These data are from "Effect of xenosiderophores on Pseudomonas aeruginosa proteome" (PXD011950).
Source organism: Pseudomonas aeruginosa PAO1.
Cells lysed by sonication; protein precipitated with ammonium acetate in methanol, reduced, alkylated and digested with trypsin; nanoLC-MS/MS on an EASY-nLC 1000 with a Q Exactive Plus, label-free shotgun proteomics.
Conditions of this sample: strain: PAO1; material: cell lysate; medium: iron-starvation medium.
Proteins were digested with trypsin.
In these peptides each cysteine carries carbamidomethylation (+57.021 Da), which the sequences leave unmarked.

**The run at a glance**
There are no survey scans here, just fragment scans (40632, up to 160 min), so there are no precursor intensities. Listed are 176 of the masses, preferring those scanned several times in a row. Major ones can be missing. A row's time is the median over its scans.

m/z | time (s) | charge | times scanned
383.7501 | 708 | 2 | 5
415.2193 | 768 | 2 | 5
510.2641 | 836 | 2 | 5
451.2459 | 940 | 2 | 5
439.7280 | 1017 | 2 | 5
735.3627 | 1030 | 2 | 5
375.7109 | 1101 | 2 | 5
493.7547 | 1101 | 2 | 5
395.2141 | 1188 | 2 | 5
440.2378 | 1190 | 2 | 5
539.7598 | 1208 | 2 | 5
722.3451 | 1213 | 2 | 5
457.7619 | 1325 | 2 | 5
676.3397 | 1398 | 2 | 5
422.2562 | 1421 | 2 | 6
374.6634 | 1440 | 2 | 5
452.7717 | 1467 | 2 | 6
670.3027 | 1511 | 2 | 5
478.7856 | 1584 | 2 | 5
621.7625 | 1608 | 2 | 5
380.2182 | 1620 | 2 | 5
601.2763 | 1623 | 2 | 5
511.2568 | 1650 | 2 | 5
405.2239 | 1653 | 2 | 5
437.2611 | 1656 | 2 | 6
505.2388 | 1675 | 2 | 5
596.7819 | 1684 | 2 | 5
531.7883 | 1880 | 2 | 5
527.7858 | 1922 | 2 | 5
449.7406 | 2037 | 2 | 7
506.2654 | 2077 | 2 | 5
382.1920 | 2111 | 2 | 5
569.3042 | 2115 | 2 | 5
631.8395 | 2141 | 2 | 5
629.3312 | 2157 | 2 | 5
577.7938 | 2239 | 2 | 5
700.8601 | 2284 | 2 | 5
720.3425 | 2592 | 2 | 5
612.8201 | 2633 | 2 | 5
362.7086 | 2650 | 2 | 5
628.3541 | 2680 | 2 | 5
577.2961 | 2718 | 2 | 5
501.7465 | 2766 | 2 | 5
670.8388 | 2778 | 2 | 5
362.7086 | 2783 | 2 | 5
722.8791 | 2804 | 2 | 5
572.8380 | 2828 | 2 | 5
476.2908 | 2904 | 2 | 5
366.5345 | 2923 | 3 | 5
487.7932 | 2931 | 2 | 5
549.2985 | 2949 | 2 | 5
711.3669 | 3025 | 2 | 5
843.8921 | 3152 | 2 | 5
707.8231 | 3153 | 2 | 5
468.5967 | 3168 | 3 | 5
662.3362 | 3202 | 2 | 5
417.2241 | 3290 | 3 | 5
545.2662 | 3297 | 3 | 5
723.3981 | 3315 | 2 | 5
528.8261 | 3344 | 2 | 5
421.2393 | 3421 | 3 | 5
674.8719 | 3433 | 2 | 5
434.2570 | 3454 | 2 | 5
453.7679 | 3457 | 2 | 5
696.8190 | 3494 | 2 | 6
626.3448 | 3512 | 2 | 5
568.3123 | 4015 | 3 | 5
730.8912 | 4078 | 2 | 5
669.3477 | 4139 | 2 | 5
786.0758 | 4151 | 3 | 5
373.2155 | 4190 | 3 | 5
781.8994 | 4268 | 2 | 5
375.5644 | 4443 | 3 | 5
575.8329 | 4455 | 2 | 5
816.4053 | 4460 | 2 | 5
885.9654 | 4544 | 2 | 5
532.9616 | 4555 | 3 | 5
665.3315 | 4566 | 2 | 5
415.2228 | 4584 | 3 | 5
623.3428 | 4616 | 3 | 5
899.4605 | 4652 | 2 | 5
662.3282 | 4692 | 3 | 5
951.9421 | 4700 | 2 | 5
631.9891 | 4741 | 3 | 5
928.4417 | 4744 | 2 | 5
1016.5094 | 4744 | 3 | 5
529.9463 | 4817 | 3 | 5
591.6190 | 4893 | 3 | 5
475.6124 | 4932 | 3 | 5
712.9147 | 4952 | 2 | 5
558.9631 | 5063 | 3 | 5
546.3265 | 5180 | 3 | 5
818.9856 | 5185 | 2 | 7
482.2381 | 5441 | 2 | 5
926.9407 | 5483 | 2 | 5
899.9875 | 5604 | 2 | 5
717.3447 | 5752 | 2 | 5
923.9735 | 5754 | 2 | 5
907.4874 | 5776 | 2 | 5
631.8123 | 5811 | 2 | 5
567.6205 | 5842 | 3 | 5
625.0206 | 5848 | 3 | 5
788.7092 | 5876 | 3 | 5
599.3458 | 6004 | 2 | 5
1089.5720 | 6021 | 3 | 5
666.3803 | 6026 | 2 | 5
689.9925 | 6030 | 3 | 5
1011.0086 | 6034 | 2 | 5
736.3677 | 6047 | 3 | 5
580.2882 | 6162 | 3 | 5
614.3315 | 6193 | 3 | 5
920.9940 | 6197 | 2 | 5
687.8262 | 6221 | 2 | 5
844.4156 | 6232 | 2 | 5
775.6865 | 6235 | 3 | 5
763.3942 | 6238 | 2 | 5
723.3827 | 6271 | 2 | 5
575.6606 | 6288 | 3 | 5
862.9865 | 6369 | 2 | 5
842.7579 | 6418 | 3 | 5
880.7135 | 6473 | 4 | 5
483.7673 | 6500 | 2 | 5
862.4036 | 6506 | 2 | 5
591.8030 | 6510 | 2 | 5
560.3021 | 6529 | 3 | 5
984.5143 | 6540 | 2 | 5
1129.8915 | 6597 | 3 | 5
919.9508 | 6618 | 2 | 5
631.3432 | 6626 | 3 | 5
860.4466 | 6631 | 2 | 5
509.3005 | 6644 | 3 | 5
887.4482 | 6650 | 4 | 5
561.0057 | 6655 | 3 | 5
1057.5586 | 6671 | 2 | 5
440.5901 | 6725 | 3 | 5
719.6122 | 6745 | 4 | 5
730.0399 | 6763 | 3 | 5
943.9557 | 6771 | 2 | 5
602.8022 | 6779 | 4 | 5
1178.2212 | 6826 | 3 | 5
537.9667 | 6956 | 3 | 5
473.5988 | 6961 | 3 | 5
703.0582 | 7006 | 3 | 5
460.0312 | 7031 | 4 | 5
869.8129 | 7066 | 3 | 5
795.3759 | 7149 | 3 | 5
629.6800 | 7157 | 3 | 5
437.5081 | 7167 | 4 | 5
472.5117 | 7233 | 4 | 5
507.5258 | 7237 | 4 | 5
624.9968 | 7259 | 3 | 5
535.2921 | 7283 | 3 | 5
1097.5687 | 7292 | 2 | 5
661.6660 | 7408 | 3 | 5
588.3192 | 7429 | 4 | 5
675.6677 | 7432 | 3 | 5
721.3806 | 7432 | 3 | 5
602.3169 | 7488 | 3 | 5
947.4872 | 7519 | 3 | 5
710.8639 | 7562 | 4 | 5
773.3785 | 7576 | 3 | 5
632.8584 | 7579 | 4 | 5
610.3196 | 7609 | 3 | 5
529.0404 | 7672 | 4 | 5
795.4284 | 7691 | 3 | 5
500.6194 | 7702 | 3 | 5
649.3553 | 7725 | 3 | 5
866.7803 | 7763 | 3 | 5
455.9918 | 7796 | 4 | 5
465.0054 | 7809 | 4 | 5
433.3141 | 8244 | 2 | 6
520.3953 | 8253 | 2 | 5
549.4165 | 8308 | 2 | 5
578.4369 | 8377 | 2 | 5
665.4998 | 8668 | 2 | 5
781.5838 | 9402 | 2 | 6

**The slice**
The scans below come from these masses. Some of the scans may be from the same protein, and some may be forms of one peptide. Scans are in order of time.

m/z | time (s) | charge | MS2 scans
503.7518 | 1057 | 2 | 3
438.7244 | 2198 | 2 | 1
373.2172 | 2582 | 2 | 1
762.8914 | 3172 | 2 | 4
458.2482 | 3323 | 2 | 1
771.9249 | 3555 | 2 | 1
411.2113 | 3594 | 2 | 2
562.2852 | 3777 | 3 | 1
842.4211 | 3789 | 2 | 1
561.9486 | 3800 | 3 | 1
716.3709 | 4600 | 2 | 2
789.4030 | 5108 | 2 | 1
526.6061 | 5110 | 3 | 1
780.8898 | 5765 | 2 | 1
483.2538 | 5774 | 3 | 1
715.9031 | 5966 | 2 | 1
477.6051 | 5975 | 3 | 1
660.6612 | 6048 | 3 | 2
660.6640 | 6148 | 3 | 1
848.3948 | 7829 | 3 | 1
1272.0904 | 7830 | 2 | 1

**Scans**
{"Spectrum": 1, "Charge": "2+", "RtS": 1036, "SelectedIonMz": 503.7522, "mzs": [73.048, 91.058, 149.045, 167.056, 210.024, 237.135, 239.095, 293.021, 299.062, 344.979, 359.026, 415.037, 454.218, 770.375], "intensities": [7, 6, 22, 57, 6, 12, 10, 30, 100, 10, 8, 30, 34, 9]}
First choice: VHDGPPQEK [0.90]
Source protein: Ribonuclease R (rnr, Q9HUM7)
Identified fragments: 237.135 (b2); 454.218 (y8++); 770.375 (y7)

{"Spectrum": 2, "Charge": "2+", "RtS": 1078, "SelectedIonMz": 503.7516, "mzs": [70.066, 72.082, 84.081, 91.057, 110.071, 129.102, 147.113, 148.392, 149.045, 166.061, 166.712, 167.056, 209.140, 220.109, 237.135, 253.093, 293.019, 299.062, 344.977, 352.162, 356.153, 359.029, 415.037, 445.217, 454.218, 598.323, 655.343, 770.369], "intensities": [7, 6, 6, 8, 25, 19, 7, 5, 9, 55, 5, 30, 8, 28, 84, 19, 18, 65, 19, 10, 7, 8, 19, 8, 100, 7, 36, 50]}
Same precursor as scan 1. The peaks in common include that scan's b2, y7 and y8++.
First choice: VHDGPPQEK [0.99]
Source protein: Ribonuclease R (rnr, Q9HUM7)
Identified fragments: 70.066 (immonium P); 72.082 (immonium V); 84.081 (immonium K-NH3); 110.071 (immonium H); 129.102 (y1-H2O); 147.113 (y1); 209.140 (a2); 237.135 (b2); 253.093 (int HD); 352.162 (b3); 445.217 (y8-H2O++); 454.218 (y8++); 598.323 (y5); 655.343 (y6); 770.369 (y7)

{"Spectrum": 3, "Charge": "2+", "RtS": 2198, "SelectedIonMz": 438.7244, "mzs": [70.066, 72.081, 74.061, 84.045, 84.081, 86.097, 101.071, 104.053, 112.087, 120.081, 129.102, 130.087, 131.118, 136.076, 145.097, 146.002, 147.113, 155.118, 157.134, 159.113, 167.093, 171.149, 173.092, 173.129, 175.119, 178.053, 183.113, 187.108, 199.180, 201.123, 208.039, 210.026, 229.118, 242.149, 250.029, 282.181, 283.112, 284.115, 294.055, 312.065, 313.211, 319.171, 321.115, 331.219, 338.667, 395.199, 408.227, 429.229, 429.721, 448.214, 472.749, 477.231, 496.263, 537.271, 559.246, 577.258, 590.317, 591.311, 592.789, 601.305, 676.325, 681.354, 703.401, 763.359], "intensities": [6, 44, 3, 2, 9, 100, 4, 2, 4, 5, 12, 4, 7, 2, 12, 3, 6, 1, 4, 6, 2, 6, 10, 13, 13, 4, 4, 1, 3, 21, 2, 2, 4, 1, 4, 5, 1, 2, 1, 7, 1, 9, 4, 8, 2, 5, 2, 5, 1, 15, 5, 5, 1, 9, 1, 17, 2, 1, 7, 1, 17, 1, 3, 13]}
First choice: LSVEEGSR [0.99]
Source protein: Type VI secretion system lipoprotein TssJ (PA1666, Q9I359)
Identified fragments: 72.081 (immonium V); 84.045 (immonium E-H2O); 86.097 (immonium L/I); 112.087 (immonium R-NH3); 159.113 (int SV-CO); 173.129 (a2); 175.119 (y1); 183.113 (b2-H2O); 187.108 (int SV); 201.123 (b2); 229.118 (int VE); 282.181 (b3-H2O); 319.171 (y3); 338.667 (y6++); 429.721 (precursor-H2O++); 448.214 (y4); 559.246 (y5-H2O); 577.258 (y5); 676.325 (y6); 763.359 (y7)

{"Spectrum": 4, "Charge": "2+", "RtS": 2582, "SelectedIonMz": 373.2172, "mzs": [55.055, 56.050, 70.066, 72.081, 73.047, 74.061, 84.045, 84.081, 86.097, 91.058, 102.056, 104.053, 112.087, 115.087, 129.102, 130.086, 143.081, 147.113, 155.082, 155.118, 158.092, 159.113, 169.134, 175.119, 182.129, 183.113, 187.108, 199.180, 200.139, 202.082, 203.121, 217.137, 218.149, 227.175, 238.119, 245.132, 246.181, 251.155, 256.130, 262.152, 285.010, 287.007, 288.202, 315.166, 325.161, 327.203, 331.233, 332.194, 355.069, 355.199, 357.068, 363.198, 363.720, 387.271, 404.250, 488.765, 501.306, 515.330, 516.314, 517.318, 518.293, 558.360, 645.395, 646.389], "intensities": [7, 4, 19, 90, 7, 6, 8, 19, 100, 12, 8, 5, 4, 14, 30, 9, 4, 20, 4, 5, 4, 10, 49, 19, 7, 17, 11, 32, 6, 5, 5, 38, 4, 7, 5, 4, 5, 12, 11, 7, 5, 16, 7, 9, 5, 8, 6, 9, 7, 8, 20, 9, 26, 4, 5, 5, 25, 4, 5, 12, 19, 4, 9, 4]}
First choice: LMPSAVK [0.45]
Source protein: Methionyl-tRNA formyltransferase (fmt, O85732), if the peptide is right
Identified fragments: 70.066 (immonium P); 72.081 (immonium V); 84.081 (immonium K-NH3); 86.097 (immonium L/I); 104.053 (immonium M); 129.102 (y1-H2O); 130.086 (y1-NH3); 147.113 (y1); 217.137 (a2); 238.119 (int PSA-H2O); 245.132 (b2); 246.181 (y2); 251.155 (y5++); 256.130 (int PSA); 355.199 (int PSAV); 404.250 (y4); 501.306 (y5)

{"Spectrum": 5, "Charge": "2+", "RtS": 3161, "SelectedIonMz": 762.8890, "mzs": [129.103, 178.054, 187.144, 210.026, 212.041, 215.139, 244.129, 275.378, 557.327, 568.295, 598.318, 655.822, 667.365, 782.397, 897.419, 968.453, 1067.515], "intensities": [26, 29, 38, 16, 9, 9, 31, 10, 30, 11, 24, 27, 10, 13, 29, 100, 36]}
First choice: TIDKVADDVHQQR [0.99]
Source protein: Beta-ketoacyl-[acyl-carrier-protein] synthase FabY (fabY, Q9HU15)
Identified fragments: 187.144 (a2); 215.139 (b2); 244.129 (int DK); 557.327 (b5); 568.295 (y4); 598.318 (y10++); 655.822 (y11++); 667.365 (y5); 782.397 (y6); 897.419 (y7); 968.453 (y8); 1067.515 (y9)

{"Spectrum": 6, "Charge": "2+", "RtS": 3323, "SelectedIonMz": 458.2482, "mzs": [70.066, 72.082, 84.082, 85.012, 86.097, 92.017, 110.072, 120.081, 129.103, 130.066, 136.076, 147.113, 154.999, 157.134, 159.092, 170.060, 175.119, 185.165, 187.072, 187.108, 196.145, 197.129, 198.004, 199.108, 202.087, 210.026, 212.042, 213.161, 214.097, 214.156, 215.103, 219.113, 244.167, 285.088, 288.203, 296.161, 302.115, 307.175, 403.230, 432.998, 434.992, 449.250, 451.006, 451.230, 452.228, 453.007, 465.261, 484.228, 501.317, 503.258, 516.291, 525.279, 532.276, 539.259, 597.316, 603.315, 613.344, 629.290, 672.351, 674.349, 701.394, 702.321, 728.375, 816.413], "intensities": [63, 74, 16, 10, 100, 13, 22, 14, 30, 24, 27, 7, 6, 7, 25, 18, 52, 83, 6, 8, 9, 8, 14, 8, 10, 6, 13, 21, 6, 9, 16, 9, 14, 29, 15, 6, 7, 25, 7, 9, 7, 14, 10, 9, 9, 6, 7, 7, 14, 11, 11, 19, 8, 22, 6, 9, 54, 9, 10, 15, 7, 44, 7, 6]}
First choice: QLAAELDR [0.85] / VDAEGVGLR [0.10]
Identified fragments (best match): 86.097 (immonium L/I); 175.119 (y1); 214.156 (a2); 296.161 (b3-NH3); 403.230 (y3); 449.250 (precursor-H2O++); 532.276 (y4); 603.315 (y5); 674.349 (y6)

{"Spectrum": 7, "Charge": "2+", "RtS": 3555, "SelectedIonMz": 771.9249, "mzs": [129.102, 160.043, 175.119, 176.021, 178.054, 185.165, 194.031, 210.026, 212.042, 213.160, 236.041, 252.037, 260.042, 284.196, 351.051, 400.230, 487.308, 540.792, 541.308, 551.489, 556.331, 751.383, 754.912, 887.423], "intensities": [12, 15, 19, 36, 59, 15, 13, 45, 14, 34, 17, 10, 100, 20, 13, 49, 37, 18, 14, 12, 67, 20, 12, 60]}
First choice: IVAVYTQPDRPAGR [0.80] / LVAVYTQPDRPAGR [0.10]
Source protein: Methionyl-tRNA formyltransferase (fmt, O85732)
Identified fragments (best match): 175.119 (y1); 185.165 (a2); 213.160 (b2); 284.196 (b3); 400.230 (y4); 556.331 (y5); 751.383 (y7-NH3)

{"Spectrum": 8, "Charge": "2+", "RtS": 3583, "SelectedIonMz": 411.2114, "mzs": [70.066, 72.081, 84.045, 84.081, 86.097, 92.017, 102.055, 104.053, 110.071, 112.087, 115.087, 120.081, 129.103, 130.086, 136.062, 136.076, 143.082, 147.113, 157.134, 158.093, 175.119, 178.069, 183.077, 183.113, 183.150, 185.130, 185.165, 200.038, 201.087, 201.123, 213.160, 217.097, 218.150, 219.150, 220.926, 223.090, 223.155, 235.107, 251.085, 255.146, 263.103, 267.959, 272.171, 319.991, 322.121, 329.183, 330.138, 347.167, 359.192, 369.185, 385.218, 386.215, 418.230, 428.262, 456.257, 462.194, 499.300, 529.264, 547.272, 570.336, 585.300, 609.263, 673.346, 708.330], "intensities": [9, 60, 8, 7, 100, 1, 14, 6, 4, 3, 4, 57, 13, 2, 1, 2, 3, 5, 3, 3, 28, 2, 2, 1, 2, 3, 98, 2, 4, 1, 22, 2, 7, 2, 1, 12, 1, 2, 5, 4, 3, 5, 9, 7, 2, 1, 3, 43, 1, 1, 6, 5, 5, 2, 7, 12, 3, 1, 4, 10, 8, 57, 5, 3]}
First choice: LVFDGDR [0.99]
Source protein: Ribonuclease R (rnr, Q9HUM7)
Identified fragments: 72.081 (immonium V); 86.097 (immonium L/I); 112.087 (immonium R-NH3); 120.081 (immonium F); 158.093 (y1-NH3); 175.119 (y1); 185.165 (a2); 213.160 (b2); 223.090 (y4-NH3++); 235.107 (int FD-CO); 263.103 (int FD); 330.138 (y3-NH3); 347.167 (y3); 462.194 (y4); 609.263 (y5); 708.330 (y6)

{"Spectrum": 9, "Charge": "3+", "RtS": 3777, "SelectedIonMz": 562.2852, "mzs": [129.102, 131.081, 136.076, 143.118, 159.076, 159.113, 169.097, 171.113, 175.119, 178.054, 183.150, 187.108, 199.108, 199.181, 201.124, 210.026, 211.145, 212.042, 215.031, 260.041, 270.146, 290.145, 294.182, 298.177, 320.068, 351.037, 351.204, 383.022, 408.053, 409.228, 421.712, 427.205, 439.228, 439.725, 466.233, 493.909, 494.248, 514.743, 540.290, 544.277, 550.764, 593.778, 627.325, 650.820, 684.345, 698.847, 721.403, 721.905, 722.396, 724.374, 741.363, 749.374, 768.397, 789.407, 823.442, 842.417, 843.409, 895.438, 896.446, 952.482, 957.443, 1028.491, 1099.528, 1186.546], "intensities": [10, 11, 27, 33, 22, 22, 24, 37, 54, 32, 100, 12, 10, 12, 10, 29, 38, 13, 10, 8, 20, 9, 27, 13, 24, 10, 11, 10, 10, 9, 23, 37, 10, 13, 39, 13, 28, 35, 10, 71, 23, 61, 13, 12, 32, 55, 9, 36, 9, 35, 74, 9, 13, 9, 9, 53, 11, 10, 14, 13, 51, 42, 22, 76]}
First choice: VSTPISAADTGGSLHDR selected as M+1 [0.99]
Source protein: Methionyl-tRNA formyltransferase (fmt, O85732)
Identified fragments: 131.081 (int SA-CO); 159.076 (int SA); 159.113 (a2); 169.097 (b2-H2O); 171.113 (int TP-CO); 175.119 (y1); 183.150 (int PI-CO); 187.108 (b2); 199.108 (int TP); 201.124 (int IS); 211.145 (int PI); 270.146 (b3-H2O); 290.145 (y2); 298.177 (int PIS); 421.712 (y8++); 427.205 (y3); 466.233 (y14+++); 514.743 (y10++); 540.290 (y4); 593.778 (y12++); 627.325 (y5); 684.345 (y6); 698.847 (y14++); 741.363 (y7); 749.374 (y15++); 842.417 (b9); 957.443 (y9); 1028.491 (y10); 1099.528 (y11); 1186.546 (y12)

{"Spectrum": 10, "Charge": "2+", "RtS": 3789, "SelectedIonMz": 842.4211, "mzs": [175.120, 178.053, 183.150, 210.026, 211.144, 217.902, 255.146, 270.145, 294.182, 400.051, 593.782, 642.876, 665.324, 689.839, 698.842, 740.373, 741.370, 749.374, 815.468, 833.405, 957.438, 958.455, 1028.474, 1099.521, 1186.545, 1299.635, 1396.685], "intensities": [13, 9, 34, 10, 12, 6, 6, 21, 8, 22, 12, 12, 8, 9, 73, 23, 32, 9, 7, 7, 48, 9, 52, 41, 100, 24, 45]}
First choice: VSTPISAADTGGSLHDR [0.99]
Source protein: Methionyl-tRNA formyltransferase (fmt, O85732)
Identified fragments: 175.120 (y1); 183.150 (int PI-CO); 211.144 (int PI); 270.145 (b3-H2O); 593.782 (y12++); 689.839 (y14-H2O++); 698.842 (y14++); 740.373 (y15-H2O++); 741.370 (y7); 749.374 (y15++); 833.405 (precursor-H2O++); 957.438 (y9); 1028.474 (y10); 1099.521 (y11); 1186.545 (y12); 1299.635 (y13); 1396.685 (y14)

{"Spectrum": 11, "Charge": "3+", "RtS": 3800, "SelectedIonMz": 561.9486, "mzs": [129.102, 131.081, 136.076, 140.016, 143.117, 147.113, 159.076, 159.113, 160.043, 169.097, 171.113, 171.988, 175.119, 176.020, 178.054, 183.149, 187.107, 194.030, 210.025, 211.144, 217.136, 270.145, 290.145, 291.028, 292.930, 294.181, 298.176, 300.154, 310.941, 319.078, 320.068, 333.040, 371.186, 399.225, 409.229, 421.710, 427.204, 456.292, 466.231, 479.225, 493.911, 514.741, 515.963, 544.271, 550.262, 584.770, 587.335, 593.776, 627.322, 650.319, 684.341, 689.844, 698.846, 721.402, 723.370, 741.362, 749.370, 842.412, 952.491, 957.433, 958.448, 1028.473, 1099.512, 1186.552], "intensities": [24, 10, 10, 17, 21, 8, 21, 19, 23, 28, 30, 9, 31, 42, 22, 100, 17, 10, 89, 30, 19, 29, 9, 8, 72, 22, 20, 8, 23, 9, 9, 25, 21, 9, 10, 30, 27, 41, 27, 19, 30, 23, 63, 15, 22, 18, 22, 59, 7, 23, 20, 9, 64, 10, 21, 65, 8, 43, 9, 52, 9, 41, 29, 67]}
The same neutral mass as scan 10, at another charge and at about the same time. The peaks in common include scan 10's y7, y9, y10, y11, y12, y12++, y14++ and y15++.
First choice: VSTPISAADTGGSLHDR [0.99]
Source protein: Methionyl-tRNA formyltransferase (fmt, O85732)
Identified fragments: 131.081 (int SA-CO); 159.076 (int SA); 159.113 (a2); 169.097 (b2-H2O); 175.119 (y1); 183.149 (int PI-CO); 187.107 (b2); 211.144 (int PI); 270.145 (b3-H2O); 290.145 (y2); 298.176 (int PIS); 371.186 (y7++); 399.225 (int STPI); 421.710 (y8++); 427.204 (y3); 466.231 (y14+++); 479.225 (y9++); 514.741 (y10++); 550.262 (y11++); 584.770 (y12-H2O++); 593.776 (y12++); 627.322 (y5); 650.319 (y13++); 684.341 (y6); 689.844 (y14-H2O++); 698.846 (y14++); 741.362 (y7); 749.370 (y15++); 957.433 (y9); 1028.473 (y10); 1099.512 (y11); 1186.552 (y12)

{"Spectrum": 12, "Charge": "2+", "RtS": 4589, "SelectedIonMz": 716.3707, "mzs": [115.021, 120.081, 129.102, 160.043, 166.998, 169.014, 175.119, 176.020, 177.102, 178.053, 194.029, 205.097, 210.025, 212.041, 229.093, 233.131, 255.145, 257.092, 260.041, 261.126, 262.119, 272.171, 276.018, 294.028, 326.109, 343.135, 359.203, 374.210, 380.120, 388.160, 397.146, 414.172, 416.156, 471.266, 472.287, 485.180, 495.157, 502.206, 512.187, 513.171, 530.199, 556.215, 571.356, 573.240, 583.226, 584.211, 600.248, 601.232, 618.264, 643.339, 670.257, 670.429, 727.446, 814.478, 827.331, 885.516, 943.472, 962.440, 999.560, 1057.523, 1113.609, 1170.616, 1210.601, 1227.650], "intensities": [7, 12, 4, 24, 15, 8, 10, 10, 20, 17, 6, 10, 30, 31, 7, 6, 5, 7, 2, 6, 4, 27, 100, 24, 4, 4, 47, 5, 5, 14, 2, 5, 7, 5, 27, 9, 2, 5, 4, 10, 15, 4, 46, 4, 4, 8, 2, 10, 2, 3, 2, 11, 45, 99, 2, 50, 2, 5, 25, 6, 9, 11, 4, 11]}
First choice: GFGGNNASGVVLSPR [0.99]
Source protein: Beta-ketoacyl-[acyl-carrier-protein] synthase FabY (fabY, Q9HU15)
Identified fragments: 120.081 (immonium F); 175.119 (y1); 177.102 (a2); 205.097 (b2); 229.093 (int NN); 255.145 (y2-NH3); 262.119 (b3); 272.171 (y2); 343.135 (int GGNN); 359.203 (y3); 416.156 (b5-NH3); 472.287 (y4); 530.199 (b6-NH3); 571.356 (y5); 600.248 (b7-H2O); 601.232 (b7-NH3); 618.264 (b7); 670.429 (y6); 727.446 (y7); 814.478 (y8); 885.516 (y9); 999.560 (y10); 1113.609 (y11); 1170.616 (y12); 1227.650 (y13)

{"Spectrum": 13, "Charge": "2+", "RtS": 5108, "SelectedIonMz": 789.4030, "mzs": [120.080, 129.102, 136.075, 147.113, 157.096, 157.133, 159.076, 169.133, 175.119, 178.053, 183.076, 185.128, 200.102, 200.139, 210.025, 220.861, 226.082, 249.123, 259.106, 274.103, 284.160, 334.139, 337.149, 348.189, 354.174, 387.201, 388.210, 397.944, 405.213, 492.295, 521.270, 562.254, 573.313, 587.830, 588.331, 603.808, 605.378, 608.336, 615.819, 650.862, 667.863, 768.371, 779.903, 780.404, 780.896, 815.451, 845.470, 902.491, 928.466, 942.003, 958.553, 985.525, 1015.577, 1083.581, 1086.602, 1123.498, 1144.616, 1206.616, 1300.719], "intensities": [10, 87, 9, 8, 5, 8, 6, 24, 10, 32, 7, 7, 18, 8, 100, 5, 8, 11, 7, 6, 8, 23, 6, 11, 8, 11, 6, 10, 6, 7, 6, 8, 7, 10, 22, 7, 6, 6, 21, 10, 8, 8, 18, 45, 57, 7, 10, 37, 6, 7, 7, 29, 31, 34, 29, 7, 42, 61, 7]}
First choice: QDKPLEVCFINSK [0.99]
Source protein: Beta-ketoacyl-[acyl-carrier-protein] synthase FabY (fabY, Q9HU15)
Identified fragments: 120.080 (immonium F); 129.102 (y1-H2O); 147.113 (y1); 226.082 (b2-H2O); 348.189 (y3); 354.174 (b3-H2O); 603.808 (y10++); 608.336 (y5); 615.819 (b10++); 667.863 (y11++); 768.371 (y6); 780.404 (precursor-H2O++); 780.896 (precursor-NH3++); 1206.616 (y10)
Further peaks fit a co-eluting peptide: EFGVELSEVKASGPK, 2+, precursor 788.92. Ions: 334.139 (b3); 562.254 (b5); 902.491 (y9); 1015.577 (y10); 1144.616 (y11); 1300.719 (y13)

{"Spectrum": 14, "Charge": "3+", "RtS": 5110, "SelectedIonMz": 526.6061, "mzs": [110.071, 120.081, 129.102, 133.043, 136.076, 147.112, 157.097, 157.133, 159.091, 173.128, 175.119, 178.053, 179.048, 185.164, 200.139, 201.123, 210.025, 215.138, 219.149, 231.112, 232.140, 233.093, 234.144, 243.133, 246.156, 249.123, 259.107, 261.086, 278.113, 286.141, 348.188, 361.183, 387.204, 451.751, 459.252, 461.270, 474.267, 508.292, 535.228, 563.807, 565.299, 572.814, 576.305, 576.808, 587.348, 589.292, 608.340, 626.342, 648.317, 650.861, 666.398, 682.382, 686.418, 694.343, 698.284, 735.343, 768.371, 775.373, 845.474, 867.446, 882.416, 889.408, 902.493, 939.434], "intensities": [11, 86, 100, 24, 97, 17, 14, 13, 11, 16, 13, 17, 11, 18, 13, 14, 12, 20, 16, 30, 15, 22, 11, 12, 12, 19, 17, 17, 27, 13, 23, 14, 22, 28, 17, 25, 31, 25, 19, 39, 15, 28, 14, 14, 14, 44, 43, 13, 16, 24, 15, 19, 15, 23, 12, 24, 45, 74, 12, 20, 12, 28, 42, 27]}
Same neutral mass as scan 13, in a different charge state and at about the same time. Recurring here: scan 13's y1, y3, y5 and y6.
First choice: QDKPLEVCFINSK [0.99]
Source protein: Beta-ketoacyl-[acyl-carrier-protein] synthase FabY (fabY, Q9HU15)
Identified fragments: 120.081 (immonium F); 129.102 (y1-H2O); 133.043 (immonium C(cam)); 147.112 (y1); 234.144 (y2); 348.188 (y3); 461.270 (y4); 565.299 (b5-NH3); 608.340 (y5); 694.343 (b6-NH3); 768.371 (y6); 867.446 (y7)

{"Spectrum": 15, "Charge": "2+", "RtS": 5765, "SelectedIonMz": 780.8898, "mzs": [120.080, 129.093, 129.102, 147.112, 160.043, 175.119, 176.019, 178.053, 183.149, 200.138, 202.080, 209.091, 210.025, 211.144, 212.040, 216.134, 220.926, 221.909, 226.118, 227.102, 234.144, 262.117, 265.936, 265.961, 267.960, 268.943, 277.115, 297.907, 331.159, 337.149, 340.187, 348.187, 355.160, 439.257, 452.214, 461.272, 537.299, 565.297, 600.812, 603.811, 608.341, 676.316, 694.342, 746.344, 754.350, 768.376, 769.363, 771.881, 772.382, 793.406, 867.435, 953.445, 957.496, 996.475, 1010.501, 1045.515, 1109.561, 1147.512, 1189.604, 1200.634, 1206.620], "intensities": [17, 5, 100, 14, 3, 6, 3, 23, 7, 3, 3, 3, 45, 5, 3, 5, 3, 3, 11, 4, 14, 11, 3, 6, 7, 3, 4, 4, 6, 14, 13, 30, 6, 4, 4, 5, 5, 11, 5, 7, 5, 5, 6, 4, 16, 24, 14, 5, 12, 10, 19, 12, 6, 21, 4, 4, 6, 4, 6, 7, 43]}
Compared with scan 13, this peptide measures about 17.03 Da lighter. Shared peaks include scan 13's y1, y3, y5, y6, y10 and y10++.
First choice: (pyro)-QDKPLEVCFINSK [0.99]
Source protein: Beta-ketoacyl-[acyl-carrier-protein] synthase FabY (fabY, Q9HU15)
Identified fragments: 120.080 (immonium F); 129.102 (y1-H2O); 147.112 (y1); 183.149 (int PL-CO); 202.080 (int NS); 211.144 (int PL); 216.134 (y2-H2O); 234.144 (y2); 331.159 (y3-NH3); 337.149 (b3-H2O); 340.187 (int PLE); 348.187 (y3); 355.160 (b3); 439.257 (int PLEV); 452.214 (b4); 461.272 (y4); 537.299 (a5); 565.297 (b5); 603.811 (y10++); 608.341 (y5); 694.342 (b6); 768.376 (y6); 771.881 (precursor-H2O++); 772.382 (precursor-NH3++); 793.406 (b7); 867.435 (y7); 953.445 (b8); 996.475 (y8); 1109.561 (y9); 1189.604 (y10-NH3); 1206.620 (y10)

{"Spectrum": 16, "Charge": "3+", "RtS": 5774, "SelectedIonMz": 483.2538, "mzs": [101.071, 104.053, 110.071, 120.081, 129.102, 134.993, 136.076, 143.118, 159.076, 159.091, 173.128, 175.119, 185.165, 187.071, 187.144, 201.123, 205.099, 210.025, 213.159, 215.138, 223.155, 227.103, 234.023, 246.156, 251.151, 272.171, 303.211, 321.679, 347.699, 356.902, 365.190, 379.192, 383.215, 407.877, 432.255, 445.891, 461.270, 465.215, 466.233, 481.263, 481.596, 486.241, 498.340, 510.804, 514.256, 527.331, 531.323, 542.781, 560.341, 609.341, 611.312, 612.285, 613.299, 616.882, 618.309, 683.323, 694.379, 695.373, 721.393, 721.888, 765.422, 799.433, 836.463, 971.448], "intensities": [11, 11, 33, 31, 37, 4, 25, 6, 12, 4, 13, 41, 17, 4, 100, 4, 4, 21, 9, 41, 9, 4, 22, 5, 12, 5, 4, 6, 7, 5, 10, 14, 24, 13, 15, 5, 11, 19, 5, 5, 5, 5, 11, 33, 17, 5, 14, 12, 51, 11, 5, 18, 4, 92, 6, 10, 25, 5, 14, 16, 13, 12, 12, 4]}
First choice: HGQAAFAAYVEKR [0.99]
Source protein: Beta-ketoacyl-[acyl-carrier-protein] synthase FabY (fabY, Q9HU15)
Identified fragments: 101.071 (immonium Q); 110.071 (immonium H); 120.081 (immonium F); 136.076 (immonium Y); 175.119 (y1); 303.211 (y2); 347.699 (y5++); 383.215 (y6++); 432.255 (y3); 465.215 (b5); 531.323 (y4); 612.285 (b6); 683.323 (b7); 694.379 (y5); 765.422 (y6); 836.463 (y7)

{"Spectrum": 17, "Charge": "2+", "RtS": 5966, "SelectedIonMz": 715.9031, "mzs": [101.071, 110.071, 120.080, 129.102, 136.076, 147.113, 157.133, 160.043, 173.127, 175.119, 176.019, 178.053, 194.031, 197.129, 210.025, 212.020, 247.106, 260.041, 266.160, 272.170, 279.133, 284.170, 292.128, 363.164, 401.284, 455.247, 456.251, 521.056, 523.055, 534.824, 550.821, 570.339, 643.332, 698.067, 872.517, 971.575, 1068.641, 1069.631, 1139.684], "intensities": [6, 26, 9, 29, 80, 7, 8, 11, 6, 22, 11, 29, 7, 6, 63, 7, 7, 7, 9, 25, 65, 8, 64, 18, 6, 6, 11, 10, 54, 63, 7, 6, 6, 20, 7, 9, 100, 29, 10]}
First choice: GAYAPVDKLDLIR [0.99]
Source protein: Ribonuclease R (rnr, Q9HUM7)
Identified fragments: 101.071 (a2); 136.076 (immonium Y); 175.119 (y1); 197.129 (int PV); 292.128 (b3); 363.164 (b4); 401.284 (y3); 534.824 (y9++); 570.339 (y10++); 872.517 (y7); 971.575 (y8); 1068.641 (y9); 1139.684 (y10)

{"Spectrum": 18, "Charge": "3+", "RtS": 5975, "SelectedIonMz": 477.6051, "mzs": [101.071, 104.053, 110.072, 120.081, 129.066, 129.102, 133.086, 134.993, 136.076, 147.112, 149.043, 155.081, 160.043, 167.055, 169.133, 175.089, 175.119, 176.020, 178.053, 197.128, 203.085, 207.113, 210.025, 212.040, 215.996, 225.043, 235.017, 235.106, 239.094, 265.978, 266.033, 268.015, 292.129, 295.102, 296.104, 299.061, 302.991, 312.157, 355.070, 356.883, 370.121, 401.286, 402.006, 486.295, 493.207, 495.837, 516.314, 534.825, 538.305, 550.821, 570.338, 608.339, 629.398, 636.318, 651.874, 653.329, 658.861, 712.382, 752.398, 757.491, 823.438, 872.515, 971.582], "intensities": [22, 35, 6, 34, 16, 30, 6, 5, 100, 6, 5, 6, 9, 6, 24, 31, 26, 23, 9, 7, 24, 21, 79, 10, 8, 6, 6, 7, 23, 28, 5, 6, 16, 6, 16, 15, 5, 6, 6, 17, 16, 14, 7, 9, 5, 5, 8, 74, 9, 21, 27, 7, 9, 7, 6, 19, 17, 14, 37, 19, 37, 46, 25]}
Same neutral mass as scan 17, at another charge and at about the same time. Shared peaks include scan 17's b3, y1, y3, y7, y8, y9++ and y10++.
First choice: GAYAPVDKLDLIR [0.99]
Source protein: Ribonuclease R (rnr, Q9HUM7)
Identified fragments: 101.071 (a2); 129.066 (b2); 136.076 (immonium Y); 175.119 (y1); 292.129 (b3); 312.157 (int PVD); 401.286 (y3); 486.295 (y8++); 516.314 (y4); 534.825 (y9++); 570.338 (y10++); 629.398 (y5); 651.874 (y11++); 757.491 (y6); 872.515 (y7); 971.582 (y8)

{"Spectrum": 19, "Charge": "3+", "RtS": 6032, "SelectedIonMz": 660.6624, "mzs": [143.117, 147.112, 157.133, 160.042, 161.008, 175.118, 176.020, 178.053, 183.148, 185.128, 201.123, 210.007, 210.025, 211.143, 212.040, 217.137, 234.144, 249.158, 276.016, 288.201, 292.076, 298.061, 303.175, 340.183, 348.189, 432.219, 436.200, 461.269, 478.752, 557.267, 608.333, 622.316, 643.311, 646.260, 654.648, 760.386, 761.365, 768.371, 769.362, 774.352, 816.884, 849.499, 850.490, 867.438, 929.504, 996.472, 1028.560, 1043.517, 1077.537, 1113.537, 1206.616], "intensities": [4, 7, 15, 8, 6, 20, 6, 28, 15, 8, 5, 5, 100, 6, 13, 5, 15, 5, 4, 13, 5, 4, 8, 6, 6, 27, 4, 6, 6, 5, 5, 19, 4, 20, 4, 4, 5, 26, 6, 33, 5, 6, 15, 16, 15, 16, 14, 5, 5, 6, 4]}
Compared with scan 14, the neutral mass is about 402.17 Da heavier. Shared peaks include scan 14's y1, y2, y3, y4, y5, y6 and y7.
First choice: DMRQDKPLEVCFINSK [0.99]
Source protein: Beta-ketoacyl-[acyl-carrier-protein] synthase FabY (fabY, Q9HU15)
Identified fragments: 147.112 (y1); 234.144 (y2); 340.183 (int PLE); 348.189 (y3); 436.200 (b7++); 461.269 (y4); 557.267 (b9++); 608.333 (y5); 622.316 (y15+++); 646.260 (b5); 654.648 (precursor-H2O+++); 768.371 (y6); 774.352 (b6); 816.884 (b13++); 867.438 (y7); 996.472 (y8); 1113.537 (b9); 1206.616 (y10)

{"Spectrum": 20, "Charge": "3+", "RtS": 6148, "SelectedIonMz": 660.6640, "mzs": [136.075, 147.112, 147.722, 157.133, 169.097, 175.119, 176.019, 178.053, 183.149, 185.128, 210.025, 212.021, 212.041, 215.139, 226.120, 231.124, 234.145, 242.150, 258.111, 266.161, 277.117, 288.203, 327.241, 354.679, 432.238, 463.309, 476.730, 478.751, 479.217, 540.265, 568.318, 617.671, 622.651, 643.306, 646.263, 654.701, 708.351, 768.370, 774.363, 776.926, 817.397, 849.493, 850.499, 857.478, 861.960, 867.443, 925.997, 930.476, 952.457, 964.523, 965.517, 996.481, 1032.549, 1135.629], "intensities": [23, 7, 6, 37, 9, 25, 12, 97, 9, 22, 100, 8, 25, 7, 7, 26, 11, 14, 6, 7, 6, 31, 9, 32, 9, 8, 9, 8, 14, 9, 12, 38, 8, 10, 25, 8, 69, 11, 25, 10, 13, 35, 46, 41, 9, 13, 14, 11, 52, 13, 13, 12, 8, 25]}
The same precursor as scan 19, but 2 min later. Shared peaks include that scan's b5, b6, y1, y2, y6, y7 and y8.
First choice: DMRQDKPLEVCFINSK [0.90]
Source protein: Beta-ketoacyl-[acyl-carrier-protein] synthase FabY (fabY, Q9HU15)
Identified fragments: 147.112 (y1); 234.145 (y2); 646.263 (b5); 768.370 (y6); 774.363 (b6); 867.443 (y7); 996.481 (y8)

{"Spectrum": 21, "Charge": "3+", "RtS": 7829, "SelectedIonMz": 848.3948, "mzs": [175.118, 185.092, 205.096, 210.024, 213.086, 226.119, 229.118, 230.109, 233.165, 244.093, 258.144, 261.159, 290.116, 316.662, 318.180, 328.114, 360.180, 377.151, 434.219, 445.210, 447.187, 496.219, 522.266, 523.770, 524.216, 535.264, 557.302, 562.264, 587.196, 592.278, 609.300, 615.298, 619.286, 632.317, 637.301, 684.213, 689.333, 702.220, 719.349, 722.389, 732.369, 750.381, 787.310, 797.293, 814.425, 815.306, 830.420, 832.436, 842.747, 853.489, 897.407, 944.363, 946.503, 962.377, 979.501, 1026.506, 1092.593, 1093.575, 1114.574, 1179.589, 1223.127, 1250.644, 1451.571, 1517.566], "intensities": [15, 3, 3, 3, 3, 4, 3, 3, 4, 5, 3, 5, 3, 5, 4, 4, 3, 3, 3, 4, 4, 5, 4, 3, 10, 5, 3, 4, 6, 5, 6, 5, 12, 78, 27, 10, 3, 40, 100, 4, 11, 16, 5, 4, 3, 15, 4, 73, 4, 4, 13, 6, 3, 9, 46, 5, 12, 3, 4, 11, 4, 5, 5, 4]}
First choice: DGFGFLIPDDGSDDLFLSPTQMR [0.99]
Source protein: Ribonuclease R (rnr, Q9HUM7)
Identified fragments: 175.118 (y1); 185.092 (int SP); 205.096 (int GF); 213.086 (int PD); 229.118 (int DL); 233.165 (int FL-CO); 261.159 (int FL); 316.662 (y5++); 318.180 (int GFL); 328.114 (int PDD); 360.180 (y6++); 377.151 (b4); 434.219 (y3); 496.219 (a5); 524.216 (b5); 535.264 (y4); 587.196 (int PDDGSD); 609.300 (a6); 615.298 (y5-NH3); 619.286 (b6-H2O); 632.317 (y5); 637.301 (b6); 719.349 (y6); 722.389 (a7); 732.369 (b7-H2O); 750.381 (b7); 814.425 (y7-H2O); 832.436 (y7); 897.407 (y16++); 979.501 (y8); 1092.593 (y9); 1451.571 (b14)

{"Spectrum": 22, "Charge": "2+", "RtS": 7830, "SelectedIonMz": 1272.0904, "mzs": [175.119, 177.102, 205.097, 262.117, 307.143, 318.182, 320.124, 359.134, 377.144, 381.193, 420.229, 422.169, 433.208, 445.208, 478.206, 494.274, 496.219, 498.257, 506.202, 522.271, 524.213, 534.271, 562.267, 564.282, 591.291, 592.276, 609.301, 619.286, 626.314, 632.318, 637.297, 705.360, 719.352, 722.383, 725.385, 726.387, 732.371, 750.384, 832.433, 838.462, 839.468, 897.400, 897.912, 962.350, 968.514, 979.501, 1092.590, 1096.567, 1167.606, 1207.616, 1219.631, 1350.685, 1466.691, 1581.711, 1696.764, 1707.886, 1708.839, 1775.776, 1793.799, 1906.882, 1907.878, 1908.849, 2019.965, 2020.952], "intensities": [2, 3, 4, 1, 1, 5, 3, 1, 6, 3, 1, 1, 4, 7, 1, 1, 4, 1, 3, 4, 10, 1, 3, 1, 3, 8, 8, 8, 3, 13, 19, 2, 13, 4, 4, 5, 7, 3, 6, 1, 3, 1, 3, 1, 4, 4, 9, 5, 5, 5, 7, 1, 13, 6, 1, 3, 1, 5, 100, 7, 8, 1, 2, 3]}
The same neutral mass as scan 21, in a different charge state and at about the same time. Shared peaks include that scan's b7, y1, y5, y6, y7, y8, y9 and y16++.
First choice: DGFGFLIPDDGSDDLFLSPTQMR [0.99]
Source protein: Ribonuclease R (rnr, Q9HUM7)
Identified fragments: 175.119 (y1); 177.102 (int GF-CO); 205.097 (int GF); 262.117 (int GFG); 318.182 (int GFL); 320.124 (b3); 359.134 (b4-H2O); 377.144 (b4); 496.219 (a5); 506.202 (b5-H2O); 524.213 (b5); 609.301 (a6); 619.286 (b6-H2O); 632.318 (y5); 637.297 (b6); 719.352 (y6); 722.383 (a7); 732.371 (b7-H2O); 750.384 (b7); 832.433 (y7); 897.400 (y16++); 979.501 (y8); 1092.590 (y9); 1207.616 (y10); 1466.691 (y13); 1581.711 (y14); 1775.776 (y16-H2O); 1793.799 (y16); 1906.882 (y17); 1907.878 (y17 isotope); 2019.965 (y18); 2020.952 (y18 isotope)

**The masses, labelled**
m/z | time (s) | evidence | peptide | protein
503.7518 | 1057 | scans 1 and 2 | VHDGPPQEK | rnr
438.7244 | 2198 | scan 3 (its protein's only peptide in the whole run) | LSVEEGSR | Type VI secretion system lipoprotein TssJ (Q9I359) (rests on one peptide)
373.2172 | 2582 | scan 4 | LMPSAVK (only a guess) | fmt, if the peptide is right
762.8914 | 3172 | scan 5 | TIDKVADDVHQQR | fabY
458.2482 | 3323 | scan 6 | QLAAELDR | -
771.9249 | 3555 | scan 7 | IVAVYTQPDRPAGR (I or L uncertain) | fmt
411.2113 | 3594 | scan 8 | LVFDGDR | rnr
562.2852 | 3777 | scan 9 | VSTPISAADTGGSLHDR selected as M+1 | fmt
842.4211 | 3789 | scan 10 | VSTPISAADTGGSLHDR | fmt
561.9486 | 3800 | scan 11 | VSTPISAADTGGSLHDR | fmt
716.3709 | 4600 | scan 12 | GFGGNNASGVVLSPR | fabY
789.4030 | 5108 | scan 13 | QDKPLEVCFINSK | fabY
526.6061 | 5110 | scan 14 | QDKPLEVCFINSK | fabY
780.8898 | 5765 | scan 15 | (pyro)-QDKPLEVCFINSK | fabY
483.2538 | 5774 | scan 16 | HGQAAFAAYVEKR | fabY
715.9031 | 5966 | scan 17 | GAYAPVDKLDLIR | rnr
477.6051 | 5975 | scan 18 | GAYAPVDKLDLIR | rnr
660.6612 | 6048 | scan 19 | DMRQDKPLEVCFINSK | fabY
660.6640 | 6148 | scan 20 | DMRQDKPLEVCFINSK | fabY
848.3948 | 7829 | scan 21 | DGFGFLIPDDGSDDLFLSPTQMR | rnr
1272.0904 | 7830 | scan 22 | DGFGFLIPDDGSDDLFLSPTQMR | rnr

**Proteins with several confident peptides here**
- Scans 1, 2, 8, 17, 18, 21 and 22: 4 peptides of Ribonuclease R (rnr, Q9HUM7). These scans cover residues 78-90, 98-127 and 494-502 of its 904 residues.
- Scans 5, 12, 13, 14, 15, 16, 19 and 20: 5 peptides of Beta-ketoacyl-[acyl-carrier-protein] synthase FabY (fabY, Q9HU15). These scans cover residues 499-511, 518-548 and 558-570 of its 634 residues.
- Scans 7, 9, 10 and 11: 2 peptides of Methionyl-tRNA formyltransferase (fmt, O85732). These scans cover residues 30-43 and 155-171 of its 314 residues. Scan 4 may belong here too.